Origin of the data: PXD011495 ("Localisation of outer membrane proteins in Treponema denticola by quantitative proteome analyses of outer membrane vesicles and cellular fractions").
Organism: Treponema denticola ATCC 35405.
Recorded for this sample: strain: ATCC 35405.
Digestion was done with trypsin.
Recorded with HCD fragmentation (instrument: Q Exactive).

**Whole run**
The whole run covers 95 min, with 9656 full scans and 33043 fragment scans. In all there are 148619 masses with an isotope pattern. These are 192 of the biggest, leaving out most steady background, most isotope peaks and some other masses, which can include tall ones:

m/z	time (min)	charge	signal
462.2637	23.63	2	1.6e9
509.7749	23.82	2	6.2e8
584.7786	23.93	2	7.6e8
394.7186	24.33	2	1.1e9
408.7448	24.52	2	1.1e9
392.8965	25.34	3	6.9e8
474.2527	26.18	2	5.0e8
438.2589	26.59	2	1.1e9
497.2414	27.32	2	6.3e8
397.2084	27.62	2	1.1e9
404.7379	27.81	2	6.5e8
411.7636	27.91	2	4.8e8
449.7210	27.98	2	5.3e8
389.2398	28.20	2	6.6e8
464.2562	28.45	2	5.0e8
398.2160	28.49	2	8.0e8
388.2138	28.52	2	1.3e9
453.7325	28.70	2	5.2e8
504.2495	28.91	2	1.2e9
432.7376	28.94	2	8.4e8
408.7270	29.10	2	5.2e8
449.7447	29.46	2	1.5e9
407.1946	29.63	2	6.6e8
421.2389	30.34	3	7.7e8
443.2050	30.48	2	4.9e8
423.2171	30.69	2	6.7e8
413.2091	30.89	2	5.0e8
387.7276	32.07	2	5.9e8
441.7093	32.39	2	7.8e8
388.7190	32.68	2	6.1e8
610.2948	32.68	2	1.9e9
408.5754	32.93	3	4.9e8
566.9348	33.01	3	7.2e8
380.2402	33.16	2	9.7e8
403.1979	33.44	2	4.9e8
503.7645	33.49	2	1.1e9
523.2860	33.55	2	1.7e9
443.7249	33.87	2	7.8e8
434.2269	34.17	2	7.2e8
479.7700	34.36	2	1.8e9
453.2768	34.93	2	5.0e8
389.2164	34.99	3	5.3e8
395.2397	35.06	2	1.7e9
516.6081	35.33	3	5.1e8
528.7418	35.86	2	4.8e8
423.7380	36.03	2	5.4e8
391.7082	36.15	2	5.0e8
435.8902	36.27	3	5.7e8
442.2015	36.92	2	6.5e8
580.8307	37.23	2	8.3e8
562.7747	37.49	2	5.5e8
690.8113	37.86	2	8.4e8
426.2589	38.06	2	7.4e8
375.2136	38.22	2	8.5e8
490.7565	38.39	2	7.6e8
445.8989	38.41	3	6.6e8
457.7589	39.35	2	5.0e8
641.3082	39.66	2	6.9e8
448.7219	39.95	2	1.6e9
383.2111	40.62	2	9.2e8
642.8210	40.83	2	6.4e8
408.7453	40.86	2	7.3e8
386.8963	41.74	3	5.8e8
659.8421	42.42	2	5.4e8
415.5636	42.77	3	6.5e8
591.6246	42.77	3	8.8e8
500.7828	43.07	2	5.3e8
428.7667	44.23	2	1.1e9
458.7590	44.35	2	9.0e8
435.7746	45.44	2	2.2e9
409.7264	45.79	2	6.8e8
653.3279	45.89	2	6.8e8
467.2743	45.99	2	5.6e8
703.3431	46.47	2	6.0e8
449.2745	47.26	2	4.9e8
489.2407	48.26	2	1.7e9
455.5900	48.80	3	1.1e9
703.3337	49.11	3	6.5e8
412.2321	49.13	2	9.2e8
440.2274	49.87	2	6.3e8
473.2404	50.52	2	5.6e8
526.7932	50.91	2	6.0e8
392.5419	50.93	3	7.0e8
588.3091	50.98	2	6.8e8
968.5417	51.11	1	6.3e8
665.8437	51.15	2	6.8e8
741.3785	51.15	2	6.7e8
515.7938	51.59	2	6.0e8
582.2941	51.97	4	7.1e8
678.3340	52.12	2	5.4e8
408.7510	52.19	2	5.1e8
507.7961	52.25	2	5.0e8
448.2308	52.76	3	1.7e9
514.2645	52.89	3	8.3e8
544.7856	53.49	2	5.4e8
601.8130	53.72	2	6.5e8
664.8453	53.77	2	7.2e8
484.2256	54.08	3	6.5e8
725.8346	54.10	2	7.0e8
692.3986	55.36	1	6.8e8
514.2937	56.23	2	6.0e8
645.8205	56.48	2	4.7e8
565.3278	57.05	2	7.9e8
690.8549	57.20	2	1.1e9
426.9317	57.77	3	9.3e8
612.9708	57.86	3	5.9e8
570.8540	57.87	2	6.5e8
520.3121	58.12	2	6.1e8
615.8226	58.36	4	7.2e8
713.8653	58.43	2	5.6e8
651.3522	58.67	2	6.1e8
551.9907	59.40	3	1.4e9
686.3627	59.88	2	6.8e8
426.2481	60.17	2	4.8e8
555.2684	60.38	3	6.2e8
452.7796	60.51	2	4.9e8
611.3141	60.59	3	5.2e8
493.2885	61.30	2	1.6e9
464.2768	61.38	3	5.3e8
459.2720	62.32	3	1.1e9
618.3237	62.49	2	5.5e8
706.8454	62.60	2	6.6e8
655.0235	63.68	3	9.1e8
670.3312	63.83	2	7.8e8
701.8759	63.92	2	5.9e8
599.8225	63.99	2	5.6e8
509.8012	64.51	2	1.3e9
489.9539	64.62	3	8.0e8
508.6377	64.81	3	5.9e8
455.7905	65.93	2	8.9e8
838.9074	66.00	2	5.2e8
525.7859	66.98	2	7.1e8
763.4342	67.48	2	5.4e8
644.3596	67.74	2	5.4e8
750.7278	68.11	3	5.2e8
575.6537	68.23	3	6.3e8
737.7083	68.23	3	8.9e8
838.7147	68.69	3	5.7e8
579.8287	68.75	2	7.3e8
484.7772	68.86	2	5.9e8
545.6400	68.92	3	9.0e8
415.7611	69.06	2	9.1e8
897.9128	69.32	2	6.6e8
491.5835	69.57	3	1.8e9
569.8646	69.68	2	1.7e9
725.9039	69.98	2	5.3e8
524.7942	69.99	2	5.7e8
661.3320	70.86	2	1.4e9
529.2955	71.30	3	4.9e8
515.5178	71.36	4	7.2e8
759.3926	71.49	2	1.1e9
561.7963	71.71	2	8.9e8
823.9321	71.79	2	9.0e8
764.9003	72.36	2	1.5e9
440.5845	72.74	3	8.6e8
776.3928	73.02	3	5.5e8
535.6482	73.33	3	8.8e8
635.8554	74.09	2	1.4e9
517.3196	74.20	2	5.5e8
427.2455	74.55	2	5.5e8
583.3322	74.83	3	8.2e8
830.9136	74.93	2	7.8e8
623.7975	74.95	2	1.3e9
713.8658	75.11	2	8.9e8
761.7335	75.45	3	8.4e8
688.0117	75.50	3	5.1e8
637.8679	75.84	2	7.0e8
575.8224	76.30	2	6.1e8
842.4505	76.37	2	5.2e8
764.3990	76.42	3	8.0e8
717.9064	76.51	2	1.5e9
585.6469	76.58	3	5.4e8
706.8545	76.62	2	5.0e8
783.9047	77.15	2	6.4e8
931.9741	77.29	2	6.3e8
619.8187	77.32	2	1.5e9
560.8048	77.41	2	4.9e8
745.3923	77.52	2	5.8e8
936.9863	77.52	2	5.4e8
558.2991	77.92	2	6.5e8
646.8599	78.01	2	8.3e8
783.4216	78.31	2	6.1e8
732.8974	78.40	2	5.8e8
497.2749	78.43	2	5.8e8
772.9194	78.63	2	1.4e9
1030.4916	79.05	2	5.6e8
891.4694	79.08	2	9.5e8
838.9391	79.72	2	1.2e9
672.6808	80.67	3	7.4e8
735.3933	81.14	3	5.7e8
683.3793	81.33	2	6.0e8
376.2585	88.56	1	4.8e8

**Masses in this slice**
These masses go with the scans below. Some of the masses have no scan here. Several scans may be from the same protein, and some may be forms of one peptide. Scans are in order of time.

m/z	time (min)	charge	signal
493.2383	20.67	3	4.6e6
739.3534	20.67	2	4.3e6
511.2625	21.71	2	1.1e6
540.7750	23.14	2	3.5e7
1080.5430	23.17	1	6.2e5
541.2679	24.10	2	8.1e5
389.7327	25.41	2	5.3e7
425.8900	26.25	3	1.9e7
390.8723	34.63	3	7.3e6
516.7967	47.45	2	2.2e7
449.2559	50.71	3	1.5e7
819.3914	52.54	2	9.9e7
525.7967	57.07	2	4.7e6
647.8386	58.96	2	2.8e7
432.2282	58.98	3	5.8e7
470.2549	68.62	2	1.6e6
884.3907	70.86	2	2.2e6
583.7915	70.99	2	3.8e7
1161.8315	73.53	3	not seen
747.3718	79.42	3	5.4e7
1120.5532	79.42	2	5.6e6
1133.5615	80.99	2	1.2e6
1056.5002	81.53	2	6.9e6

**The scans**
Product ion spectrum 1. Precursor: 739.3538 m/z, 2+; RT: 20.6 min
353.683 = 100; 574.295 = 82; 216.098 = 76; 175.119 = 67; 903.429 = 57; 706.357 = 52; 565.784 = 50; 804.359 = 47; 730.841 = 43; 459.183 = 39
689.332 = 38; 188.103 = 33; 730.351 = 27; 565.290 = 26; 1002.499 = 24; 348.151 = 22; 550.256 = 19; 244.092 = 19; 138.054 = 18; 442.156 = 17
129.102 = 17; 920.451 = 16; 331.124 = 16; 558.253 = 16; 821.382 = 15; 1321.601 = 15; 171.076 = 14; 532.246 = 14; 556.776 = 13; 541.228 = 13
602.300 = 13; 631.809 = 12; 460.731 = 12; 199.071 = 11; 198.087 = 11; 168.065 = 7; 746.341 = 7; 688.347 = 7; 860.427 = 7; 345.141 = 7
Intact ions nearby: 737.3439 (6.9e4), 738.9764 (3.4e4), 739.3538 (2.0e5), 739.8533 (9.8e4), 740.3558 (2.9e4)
Peaks accounted for:
m/z 175.119: y1 +R
m/z 706.357: y6
m/z 353.683: y6 2+
m/z 821.382: y7 +D
m/z 920.451: y8 +V
m/z 460.731: y8 2+
m/z 574.295: y10 2+ +QV
m/z 631.809: y11 2+ +D
m/z 216.098: b2 +NT
m/z 331.124: b3 +D
m/z 459.183: b4 +Q
m/z 558.253: b5 +V
m/z 602.300: y5-NH3
m/z 688.347: y6-H2O
m/z 689.332: y6-NH3
m/z 804.359: y7-NH3
m/z 903.429: y8-NH3
m/z 1002.499: y9-NH3
m/z 565.290: y10-H2O 2+
m/z 565.784: y10-NH3 2+
m/z 198.087: b2-H2O
m/z 199.071: b2-NH3
m/z 442.156: b4-NH3
m/z 541.228: b5-NH3
m/z 188.103: a2
m/z 730.351: precursor-H2O 2+
m/z 730.841: precursor-NH3 2+
m/z 244.092: int(DQ)
m/z 345.141: int(TDQ)
Sequences that fit:
* NTDQVVDSSSNRR (very high, 99%)
From: Large ribosomal subunit protein bL17 (rplQ, Q73PK7)

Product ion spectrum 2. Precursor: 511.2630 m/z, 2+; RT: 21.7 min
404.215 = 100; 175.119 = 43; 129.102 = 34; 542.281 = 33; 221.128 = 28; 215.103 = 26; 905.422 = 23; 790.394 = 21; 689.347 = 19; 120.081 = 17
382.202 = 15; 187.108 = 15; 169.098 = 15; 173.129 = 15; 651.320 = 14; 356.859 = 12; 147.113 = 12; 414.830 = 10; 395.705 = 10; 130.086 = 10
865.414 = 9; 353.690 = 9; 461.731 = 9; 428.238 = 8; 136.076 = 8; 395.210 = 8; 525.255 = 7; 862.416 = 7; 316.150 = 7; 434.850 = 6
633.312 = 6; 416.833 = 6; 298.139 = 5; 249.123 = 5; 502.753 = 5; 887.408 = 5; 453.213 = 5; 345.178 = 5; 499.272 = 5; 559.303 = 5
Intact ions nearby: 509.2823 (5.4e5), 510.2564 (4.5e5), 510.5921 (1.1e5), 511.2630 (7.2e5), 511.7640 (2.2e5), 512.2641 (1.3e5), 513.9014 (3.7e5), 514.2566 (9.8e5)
Peaks accounted for:
m/z 175.119: y1 +R
m/z 559.303: y4 +NNR
m/z 353.690: y5 2+ +F
m/z 404.215: y6 2+ +T
m/z 461.731: y7 2+ +D
m/z 215.103: b2 +VD
m/z 316.150: b3 +T
m/z 428.238: y3-NH3
m/z 542.281: y4-NH3
m/z 689.347: y5-NH3
m/z 345.178: y5-NH3 2+
m/z 790.394: y6-NH3
m/z 395.210: y6-H2O 2+
m/z 395.705: y6-NH3 2+
m/z 905.422: y7-NH3
m/z 453.213: y7-NH3 2+
m/z 298.139: b3-H2O
m/z 187.108: a2
m/z 502.753: precursor-NH3 2+
m/z 221.128: int(TF-CO)
m/z 249.123: int(TF)
m/z 120.081: imm(F)
Sequences that fit:
* VDTFNNRR (very high, 99%)
From: Large ribosomal subunit protein bL17 (rplQ, Q73PK7)

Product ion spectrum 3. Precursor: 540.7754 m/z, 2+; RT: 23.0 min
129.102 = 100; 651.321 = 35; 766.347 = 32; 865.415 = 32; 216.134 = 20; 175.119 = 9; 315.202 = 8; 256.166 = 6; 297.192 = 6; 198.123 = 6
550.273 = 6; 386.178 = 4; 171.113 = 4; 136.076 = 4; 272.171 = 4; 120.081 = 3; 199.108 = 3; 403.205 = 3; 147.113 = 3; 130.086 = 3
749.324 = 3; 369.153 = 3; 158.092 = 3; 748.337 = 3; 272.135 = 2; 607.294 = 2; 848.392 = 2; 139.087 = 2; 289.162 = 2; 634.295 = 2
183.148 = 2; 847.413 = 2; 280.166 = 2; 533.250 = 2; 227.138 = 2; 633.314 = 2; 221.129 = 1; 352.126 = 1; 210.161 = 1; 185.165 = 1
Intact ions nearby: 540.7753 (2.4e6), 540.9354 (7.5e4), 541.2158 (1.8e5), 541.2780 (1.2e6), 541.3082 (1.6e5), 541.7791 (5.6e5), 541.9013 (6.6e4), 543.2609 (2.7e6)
Peaks accounted for:
m/z 175.119: y1 +R
m/z 289.162: y2 +N
m/z 403.205: y3 +N
m/z 550.273: y4 +F
m/z 651.321: y5 +T
m/z 766.347: y6 +D
m/z 865.415: y7 +V
m/z 216.134: b2 +SK
m/z 315.202: b3 +V
m/z 158.092: y1-NH3
m/z 272.135: y2-NH3
m/z 386.178: y3-NH3
m/z 533.250: y4-NH3
m/z 633.314: y5-H2O
m/z 634.295: y5-NH3
m/z 748.337: y6-H2O
m/z 749.324: y6-NH3
m/z 847.413: y7-H2O
m/z 848.392: y7-NH3
m/z 198.123: b2-H2O
m/z 199.108: b2-NH3
m/z 297.192: b3-H2O
m/z 120.081: imm(F)
Sequences that fit:
* SKVDTFNNR (very high, 99%)
From: Large ribosomal subunit protein bL17 (rplQ, Q73PK7)

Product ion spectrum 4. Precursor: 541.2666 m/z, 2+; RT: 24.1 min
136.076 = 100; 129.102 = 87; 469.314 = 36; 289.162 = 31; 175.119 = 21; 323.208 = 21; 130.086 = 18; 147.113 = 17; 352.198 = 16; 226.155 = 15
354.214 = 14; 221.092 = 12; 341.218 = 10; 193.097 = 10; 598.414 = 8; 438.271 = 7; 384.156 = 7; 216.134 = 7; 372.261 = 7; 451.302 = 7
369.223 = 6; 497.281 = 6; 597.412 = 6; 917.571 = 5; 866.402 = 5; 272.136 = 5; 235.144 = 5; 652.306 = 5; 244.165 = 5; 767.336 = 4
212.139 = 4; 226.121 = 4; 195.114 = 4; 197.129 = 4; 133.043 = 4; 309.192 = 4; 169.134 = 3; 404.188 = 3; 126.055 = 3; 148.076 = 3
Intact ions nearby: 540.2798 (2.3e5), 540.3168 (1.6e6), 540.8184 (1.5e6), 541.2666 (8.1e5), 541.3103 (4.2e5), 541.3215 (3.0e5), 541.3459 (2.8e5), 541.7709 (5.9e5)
Compared with scan 3, the neutral mass is about 0.98 Da heavier. The peaks in common include that scan's b2, y1 and y2. Moved by the same mass: that scan's y3 to 404.188, y5 to 652.306, y6 to 767.336, y7 to 866.402.
Peaks accounted for:
m/z 175.119: y1 +R
m/z 289.162: y2 +N
m/z 404.188: y3 +N[Deamidated]
m/z 652.306: y5 +TF
m/z 767.336: y6 +D
m/z 866.402: y7 +V
m/z 216.134: b2 +SK
m/z 272.136: y2-NH3
Sequences that fit:
* SKVDTFN[Deamidated]NR (high, 95%)
From: Large ribosomal subunit protein bL17 (rplQ, Q73PK7)

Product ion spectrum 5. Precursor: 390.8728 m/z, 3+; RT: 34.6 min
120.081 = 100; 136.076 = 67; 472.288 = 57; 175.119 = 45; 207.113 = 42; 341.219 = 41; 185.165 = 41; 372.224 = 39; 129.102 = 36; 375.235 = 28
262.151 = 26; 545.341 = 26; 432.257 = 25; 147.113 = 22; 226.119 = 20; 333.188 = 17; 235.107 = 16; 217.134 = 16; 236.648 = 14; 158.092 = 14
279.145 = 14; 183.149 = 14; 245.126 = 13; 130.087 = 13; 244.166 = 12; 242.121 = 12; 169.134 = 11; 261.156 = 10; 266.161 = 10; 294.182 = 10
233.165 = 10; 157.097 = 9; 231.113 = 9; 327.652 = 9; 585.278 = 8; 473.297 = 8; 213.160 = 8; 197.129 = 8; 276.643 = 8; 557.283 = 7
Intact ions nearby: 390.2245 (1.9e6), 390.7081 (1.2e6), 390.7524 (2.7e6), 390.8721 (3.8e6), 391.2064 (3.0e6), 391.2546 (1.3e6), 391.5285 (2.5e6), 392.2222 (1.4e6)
Peaks accounted for:
m/z 175.119: y1 +R
m/z 262.151: y2 +S
m/z 375.235: y3 +L
m/z 472.288: y4 +P
m/z 236.648: y4 2+
m/z 266.161: b2 +HK
m/z 585.278: b5 +N[Deamidated]GF
m/z 158.092: y1-NH3
m/z 245.126: y2-NH3
m/z 557.283: a5
m/z 120.081: imm(F)
Sequences that fit:
* HKN[Deamidated]GFNPLSR (high, 90%)
From: Large ribosomal subunit protein bL17 (rplQ, Q73PK7)

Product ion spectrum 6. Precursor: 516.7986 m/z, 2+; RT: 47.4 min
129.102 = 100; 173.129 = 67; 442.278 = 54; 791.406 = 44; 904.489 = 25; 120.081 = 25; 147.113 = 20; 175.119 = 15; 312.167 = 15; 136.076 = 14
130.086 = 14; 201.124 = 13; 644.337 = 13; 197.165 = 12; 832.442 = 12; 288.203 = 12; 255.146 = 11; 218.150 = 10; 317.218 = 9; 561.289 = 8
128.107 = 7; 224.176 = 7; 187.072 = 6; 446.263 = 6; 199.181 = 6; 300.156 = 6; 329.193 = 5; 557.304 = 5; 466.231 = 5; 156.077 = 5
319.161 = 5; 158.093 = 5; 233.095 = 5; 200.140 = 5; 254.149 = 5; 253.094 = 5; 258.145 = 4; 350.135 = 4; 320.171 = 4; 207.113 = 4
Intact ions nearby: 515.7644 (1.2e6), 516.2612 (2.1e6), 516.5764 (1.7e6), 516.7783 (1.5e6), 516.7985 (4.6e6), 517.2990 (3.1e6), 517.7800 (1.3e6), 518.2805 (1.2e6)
Peaks accounted for:
m/z 175.119: y1 +R
m/z 329.193: y3 +GP
m/z 442.278: y4 +I
m/z 557.304: y5 +D
m/z 644.337: y6 +S
m/z 791.406: y7 +F
m/z 904.489: y8 +L
m/z 158.093: y1-NH3
m/z 255.146: y2-NH3
m/z 312.167: y3-NH3
m/z 224.176: b2-H2O
m/z 350.135: int(FSD)
m/z 120.081: imm(F)
Sequences that fit:
* KLFSDIGPR (very high, 99%)
From: Large ribosomal subunit protein bL17 (rplQ, Q73PK7)
Likely co-fragmented peptide: SIGTIDEGLK, 2+, precursor 516.78. Ions: y1 147.113, b2 201.124, b3 258.145, y3 317.218, y4 446.263, y5 561.289, y8 832.442

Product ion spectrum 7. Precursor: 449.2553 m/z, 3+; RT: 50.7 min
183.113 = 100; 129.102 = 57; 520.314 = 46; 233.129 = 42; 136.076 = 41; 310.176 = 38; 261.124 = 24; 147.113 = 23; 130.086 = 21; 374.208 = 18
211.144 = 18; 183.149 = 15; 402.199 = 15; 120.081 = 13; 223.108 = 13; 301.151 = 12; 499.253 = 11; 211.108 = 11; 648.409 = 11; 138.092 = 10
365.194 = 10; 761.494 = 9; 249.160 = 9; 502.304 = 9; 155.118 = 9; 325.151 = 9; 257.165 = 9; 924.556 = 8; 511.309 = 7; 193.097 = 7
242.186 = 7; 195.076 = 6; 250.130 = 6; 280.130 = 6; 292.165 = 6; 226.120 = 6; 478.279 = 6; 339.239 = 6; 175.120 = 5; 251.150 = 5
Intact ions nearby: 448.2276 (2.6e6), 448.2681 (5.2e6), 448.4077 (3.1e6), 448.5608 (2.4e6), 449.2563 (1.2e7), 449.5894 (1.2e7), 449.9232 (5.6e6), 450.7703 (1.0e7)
Peaks accounted for: nothing assigned
Sequences that fit: no peptide assigned

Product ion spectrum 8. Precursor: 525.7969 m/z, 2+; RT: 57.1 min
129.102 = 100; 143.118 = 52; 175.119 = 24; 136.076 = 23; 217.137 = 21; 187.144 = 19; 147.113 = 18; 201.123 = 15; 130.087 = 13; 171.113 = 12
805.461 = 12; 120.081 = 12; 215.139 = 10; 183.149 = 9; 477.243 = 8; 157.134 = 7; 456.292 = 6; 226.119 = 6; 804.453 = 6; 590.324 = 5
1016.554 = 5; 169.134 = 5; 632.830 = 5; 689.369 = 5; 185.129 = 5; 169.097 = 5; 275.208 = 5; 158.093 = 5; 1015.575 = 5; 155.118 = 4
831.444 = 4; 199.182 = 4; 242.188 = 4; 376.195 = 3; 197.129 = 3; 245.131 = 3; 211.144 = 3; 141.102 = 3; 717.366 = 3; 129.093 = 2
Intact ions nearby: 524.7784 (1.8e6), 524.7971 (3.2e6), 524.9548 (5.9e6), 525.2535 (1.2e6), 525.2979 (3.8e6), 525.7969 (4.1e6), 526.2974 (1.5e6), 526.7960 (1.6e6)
Peaks accounted for: nothing assigned
Sequences that fit: no reliable match

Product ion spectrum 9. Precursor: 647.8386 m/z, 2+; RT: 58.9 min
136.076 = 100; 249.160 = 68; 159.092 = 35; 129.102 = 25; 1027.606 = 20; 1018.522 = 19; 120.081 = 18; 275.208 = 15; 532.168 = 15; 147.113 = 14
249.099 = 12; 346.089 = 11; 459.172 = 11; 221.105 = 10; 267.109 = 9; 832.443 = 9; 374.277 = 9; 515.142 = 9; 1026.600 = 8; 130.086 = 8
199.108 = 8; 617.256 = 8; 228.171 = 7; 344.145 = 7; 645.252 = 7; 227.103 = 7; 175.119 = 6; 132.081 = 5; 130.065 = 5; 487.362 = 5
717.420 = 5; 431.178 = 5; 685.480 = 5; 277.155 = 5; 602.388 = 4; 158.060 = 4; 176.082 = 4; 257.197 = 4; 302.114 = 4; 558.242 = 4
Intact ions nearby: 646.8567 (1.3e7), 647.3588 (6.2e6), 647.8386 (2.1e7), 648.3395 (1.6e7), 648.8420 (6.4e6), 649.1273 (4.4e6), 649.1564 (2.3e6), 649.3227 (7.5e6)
Peaks accounted for:
m/z 147.113: y1 +K
m/z 275.208: y2 +K
m/z 374.277: y3 +V
m/z 487.362: y4 +I
m/z 602.388: y5 +D
m/z 717.420: y6 +D
m/z 832.443: y7 +D
m/z 1018.522: y8 +W
m/z 277.155: b2 +YI
m/z 129.102: y1-H2O
m/z 130.086: y1-NH3
m/z 257.197: y2-H2O
m/z 249.160: a2
m/z 228.171: int(VK)
m/z 302.114: int(WD)
m/z 344.145: int(DDI)
m/z 346.089: int(DDD)
m/z 459.172: int(DDDI)
m/z 532.168: int(WDDD)
m/z 136.076: imm(Y)
m/z 159.092: imm(W)
Sequences that fit:
* YIWDDDIVKK (very high, 99%)
From: Large ribosomal subunit protein bL17 (rplQ, Q73PK7)

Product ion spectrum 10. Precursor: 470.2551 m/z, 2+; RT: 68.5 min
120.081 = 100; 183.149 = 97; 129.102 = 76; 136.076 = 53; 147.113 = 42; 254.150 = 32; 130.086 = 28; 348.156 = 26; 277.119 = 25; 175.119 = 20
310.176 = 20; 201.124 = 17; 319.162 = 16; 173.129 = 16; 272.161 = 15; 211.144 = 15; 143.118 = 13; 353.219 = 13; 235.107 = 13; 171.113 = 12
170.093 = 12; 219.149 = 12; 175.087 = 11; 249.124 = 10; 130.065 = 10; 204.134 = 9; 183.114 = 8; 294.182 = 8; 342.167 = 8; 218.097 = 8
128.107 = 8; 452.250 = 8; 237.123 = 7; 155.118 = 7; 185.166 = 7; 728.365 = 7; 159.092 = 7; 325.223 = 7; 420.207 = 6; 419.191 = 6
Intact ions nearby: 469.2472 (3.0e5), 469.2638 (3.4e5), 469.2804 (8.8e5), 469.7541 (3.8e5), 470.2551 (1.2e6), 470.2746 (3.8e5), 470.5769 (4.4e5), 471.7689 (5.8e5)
Peaks accounted for:
m/z 147.113: y1 +K
m/z 294.182: y2 +F
m/z 129.102: y1-H2O
m/z 130.086: y1-NH3
m/z 218.097: a2
m/z 120.081: imm(F)
Sequences that fit:
* NMVTSLFK (high, 85%)
From: Large ribosomal subunit protein bL17 (rplQ, Q73PK7)

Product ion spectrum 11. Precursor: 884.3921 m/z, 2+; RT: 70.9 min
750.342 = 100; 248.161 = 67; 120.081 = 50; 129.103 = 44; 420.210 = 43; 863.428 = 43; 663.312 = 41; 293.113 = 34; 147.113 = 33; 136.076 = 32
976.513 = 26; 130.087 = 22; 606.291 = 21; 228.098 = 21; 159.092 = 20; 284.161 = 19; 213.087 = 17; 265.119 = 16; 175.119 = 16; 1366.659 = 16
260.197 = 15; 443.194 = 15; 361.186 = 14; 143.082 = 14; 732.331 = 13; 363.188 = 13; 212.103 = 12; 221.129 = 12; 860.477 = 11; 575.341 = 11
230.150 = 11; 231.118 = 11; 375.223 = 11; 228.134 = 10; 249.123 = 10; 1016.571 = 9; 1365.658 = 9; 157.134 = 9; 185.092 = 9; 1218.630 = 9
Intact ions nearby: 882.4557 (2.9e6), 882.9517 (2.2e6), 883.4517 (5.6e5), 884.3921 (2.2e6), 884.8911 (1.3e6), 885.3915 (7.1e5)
Peaks accounted for: nothing assigned
Sequences that fit: unknown

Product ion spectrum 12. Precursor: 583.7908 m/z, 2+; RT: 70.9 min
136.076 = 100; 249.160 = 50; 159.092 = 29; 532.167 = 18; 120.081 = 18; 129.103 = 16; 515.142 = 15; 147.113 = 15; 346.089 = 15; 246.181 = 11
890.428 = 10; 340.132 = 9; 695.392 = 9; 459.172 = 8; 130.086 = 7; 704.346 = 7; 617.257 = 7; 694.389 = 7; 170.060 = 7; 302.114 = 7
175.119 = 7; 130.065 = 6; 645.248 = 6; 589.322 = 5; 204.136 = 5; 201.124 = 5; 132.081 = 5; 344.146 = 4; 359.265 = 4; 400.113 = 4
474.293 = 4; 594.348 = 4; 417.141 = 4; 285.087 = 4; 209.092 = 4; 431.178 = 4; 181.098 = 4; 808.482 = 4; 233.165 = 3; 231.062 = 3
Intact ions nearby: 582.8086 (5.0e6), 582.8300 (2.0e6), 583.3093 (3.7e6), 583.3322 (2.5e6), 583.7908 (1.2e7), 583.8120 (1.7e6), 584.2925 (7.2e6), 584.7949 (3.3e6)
Compared with scan 9, this peptide measures about 128.10 Da lighter. Recurring here: scan 9's y1. Moved by the same mass: that scan's y3 to 246.181 (y2 here), y4 to 359.265 (y3 here), y5 to 474.293 (y4 here), y6 to 589.322 (y5 here), y7 to 704.346 (y6 here).
Peaks accounted for:
m/z 147.113: y1 +K
m/z 246.181: y2 +V
m/z 359.265: y3 +I
m/z 474.293: y4 +D
m/z 589.322: y5 +D
m/z 704.346: y6 +D
m/z 890.428: y7 +W
m/z 129.103: y1-H2O
m/z 130.086: y1-NH3
m/z 249.160: a2
m/z 231.062: int(DD)
m/z 302.114: int(WD)
m/z 344.146: int(DDI)
m/z 346.089: int(DDD)
m/z 417.141: int(WDD)
m/z 459.172: int(DDDI)
m/z 532.167: int(WDDD)
m/z 136.076: imm(Y)
m/z 159.092: imm(W)
Sequences that fit:
* YIWDDDIVK (very high, 99%)
From: Large ribosomal subunit protein bL17 (rplQ, Q73PK7)

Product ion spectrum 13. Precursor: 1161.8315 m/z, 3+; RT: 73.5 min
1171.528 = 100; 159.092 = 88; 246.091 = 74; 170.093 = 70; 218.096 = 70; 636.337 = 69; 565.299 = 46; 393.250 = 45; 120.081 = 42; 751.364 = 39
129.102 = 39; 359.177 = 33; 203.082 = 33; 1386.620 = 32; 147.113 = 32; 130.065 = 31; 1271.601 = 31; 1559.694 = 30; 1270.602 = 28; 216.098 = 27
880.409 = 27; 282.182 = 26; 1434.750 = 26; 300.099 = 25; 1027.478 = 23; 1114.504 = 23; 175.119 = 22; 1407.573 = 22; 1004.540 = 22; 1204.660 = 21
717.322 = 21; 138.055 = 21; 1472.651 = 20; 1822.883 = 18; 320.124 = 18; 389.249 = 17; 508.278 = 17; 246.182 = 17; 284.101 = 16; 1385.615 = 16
Peaks accounted for: nothing assigned
Sequences that fit: no reliable match

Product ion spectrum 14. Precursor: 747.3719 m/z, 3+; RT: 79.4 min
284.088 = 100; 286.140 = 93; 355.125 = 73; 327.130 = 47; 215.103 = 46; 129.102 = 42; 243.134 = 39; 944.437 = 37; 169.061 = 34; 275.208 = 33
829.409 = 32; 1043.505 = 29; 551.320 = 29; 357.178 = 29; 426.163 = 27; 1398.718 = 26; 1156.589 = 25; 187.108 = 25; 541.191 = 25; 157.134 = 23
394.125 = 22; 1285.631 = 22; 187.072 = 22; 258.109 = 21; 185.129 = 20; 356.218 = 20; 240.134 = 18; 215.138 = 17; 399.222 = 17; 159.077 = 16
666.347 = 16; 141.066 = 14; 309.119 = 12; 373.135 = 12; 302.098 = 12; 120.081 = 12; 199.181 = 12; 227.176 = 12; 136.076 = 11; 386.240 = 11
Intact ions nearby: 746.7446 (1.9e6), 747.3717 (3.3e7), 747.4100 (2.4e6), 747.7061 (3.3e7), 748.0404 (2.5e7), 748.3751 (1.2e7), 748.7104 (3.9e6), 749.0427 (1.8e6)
Peaks accounted for:
m/z 275.208: y2 +KK
m/z 551.320: y4 +FE
m/z 666.347: y5 +D
m/z 829.409: y6 +Y
m/z 944.437: y7 +D
m/z 1043.505: y8 +V
m/z 1156.589: y9 +L
m/z 1285.631: y10 +E
m/z 1398.718: y11 +L
m/z 187.072: b2 +EG
m/z 302.098: b3 +D
m/z 373.135: b4 +A
m/z 129.102: y1-H2O
m/z 386.240: y3-H2O
m/z 169.061: b2-H2O
m/z 284.088: b3-H2O
m/z 355.125: b4-H2O
m/z 426.163: b5-H2O
m/z 541.191: b6-H2O
m/z 159.077: a2
m/z 157.134: int(AI-CO)
m/z 185.129: int(AI)
m/z 187.108: int(DV-CO)
m/z 199.181: int(IL-CO)
m/z 215.103: int(DV)
m/z 215.138: int(LE-CO)
m/z 227.176: int(IL)
m/z 243.134: int(LE)
m/z 258.109: int(DAA)
m/z 286.140: int(ADV)
m/z 356.218: int(ILE)
m/z 357.178: int(AADV)
m/z 394.125: int(DYD)
m/z 399.222: int(DVAI)
m/z 120.081: imm(F)
m/z 136.076: imm(Y)
Sequences that fit:
* EGDAADVAILELVDYDFEKK (very high, 99%)
From: Large ribosomal subunit protein bL17 (rplQ, Q73PK7)

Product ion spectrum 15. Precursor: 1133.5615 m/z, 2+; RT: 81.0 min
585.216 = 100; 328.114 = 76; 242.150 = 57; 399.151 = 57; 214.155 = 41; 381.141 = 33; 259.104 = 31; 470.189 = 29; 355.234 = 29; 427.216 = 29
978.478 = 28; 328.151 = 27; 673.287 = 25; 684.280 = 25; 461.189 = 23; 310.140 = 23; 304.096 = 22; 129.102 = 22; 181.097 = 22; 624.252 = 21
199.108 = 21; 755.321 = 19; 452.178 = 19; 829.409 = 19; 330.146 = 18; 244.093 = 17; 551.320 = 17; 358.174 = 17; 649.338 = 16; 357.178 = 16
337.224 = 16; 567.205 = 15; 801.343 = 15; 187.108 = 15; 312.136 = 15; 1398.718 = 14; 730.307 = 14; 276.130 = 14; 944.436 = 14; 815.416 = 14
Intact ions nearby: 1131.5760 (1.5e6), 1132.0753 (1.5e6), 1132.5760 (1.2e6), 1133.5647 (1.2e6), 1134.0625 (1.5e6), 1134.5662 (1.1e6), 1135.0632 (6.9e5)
Against scan 14, the neutral mass is about 26.01 Da heavier. Recurring here: scan 14's y4, y6, y7 and y11. Shifted by that mass: scan 14's b3 to 328.114, b4 to 399.151.
Peaks accounted for:
m/z 551.320: y4
m/z 829.409: y6 +YD
m/z 944.436: y7 +D
m/z 1398.718: y11
m/z 328.114: b3 +[Delta:H(2)C(2)]-EGD
m/z 399.151: b4 +A
m/z 470.189: b5 +A
m/z 585.216: b6 +D
m/z 684.280: b7 +V
m/z 755.321: b8 +A
m/z 129.102: y1-H2O
m/z 381.141: b4-H2O
m/z 452.178: b5-H2O
m/z 567.205: b6-H2O
m/z 244.093: int(GDA)
m/z 357.178: int(AADV)
Sequences that fit:
* [Delta:H(2)C(2)]-EGDAADVAILELVDYDFEKK (high, 90%)
From: Large ribosomal subunit protein bL17 (rplQ, Q73PK7)

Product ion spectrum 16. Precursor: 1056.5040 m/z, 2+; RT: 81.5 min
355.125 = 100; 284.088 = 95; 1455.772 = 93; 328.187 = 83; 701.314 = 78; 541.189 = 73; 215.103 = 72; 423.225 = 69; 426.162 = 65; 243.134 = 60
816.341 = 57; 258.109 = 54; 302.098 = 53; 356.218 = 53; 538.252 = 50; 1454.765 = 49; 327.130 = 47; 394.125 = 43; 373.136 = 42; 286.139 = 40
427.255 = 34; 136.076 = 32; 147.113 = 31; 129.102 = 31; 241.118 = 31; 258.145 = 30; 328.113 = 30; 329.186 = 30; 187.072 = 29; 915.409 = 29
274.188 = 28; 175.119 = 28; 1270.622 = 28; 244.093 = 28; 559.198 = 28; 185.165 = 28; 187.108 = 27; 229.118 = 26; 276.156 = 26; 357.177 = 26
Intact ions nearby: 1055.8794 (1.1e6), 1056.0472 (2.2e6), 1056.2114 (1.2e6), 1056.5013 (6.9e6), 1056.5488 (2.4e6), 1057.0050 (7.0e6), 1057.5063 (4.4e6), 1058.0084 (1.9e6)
Compared with scan 14, the neutral mass is about 128.10 Da lighter. Recurring here: scan 14's b2, b3 and b4. Shifted by that mass: that scan's y2 to 147.113 (y1 here), y4 to 423.225 (y3 here), y5 to 538.252 (y4 here), y6 to 701.314 (y5 here), y7 to 816.341 (y6 here).
Peaks accounted for:
m/z 147.113: y1 +K
m/z 276.156: y2 +E
m/z 423.225: y3 +F
m/z 538.252: y4 +D
m/z 701.314: y5 +Y
m/z 816.341: y6 +D
m/z 915.409: y7 +V
m/z 1270.622: y10 +LEL
m/z 187.072: b2 +EG
m/z 302.098: b3 +D
m/z 373.136: b4 +A
m/z 559.198: b6 +AD
m/z 129.102: y1-H2O
m/z 258.145: y2-H2O
m/z 284.088: b3-H2O
m/z 355.125: b4-H2O
m/z 426.162: b5-H2O
m/z 541.189: b6-H2O
m/z 187.108: int(DV-CO)
m/z 215.103: int(DV)
m/z 243.134: int(LE)
m/z 244.093: int(GDA)
m/z 258.109: int(DAA)
m/z 286.139: int(ADV)
m/z 328.187: int(LVD)
m/z 356.218: int(ILE)
m/z 357.177: int(AADV)
m/z 394.125: int(DYD)
m/z 427.255: int(AILE)
m/z 136.076: imm(Y)
Sequences that fit:
* EGDAADVAILELVDYDFEK (very high, 99%)
From: Large ribosomal subunit protein bL17 (rplQ, Q73PK7)

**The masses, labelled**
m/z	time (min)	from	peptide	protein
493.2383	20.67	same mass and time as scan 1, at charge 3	NTDQVVDSSSNRR	rplQ
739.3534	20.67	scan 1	NTDQVVDSSSNRR	rplQ
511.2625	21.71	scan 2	VDTFNNRR	rplQ
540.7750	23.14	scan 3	SKVDTFNNR	rplQ
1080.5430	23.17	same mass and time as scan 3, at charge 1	SKVDTFNNR	rplQ
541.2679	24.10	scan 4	SKVDTFN[Deamidated]NR	rplQ
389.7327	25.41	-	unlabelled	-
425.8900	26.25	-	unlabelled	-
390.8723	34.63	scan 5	HKN[Deamidated]GFNPLSR	rplQ
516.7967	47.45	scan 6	KLFSDIGPR	rplQ
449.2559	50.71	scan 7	unlabelled	-
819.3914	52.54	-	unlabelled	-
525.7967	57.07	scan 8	unlabelled	-
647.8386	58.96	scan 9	YIWDDDIVKK	rplQ
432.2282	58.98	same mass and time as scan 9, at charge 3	YIWDDDIVKK	rplQ
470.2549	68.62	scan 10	NMVTSLFK	rplQ
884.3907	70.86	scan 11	unlabelled	-
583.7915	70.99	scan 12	YIWDDDIVK	rplQ
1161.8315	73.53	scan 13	unlabelled	-
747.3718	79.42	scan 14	EGDAADVAILELVDYDFEKK	rplQ
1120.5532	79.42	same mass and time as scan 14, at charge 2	EGDAADVAILELVDYDFEKK	rplQ
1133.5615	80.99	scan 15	[Delta:H(2)C(2)]-EGDAADVAILELVDYDFEKK	rplQ
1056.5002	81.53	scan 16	EGDAADVAILELVDYDFEK	rplQ

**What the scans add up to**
- Scans 1, 2, 3, 4, 5, 6, 9, 10, 12, 14, 15 and 16: 10 peptides of Large ribosomal subunit protein bL17 (rplQ, Q73PK7). These scans cover residues 3-12, 23-30, 55-64, 69-86, 104-123 and 160-172 of its 179 residues.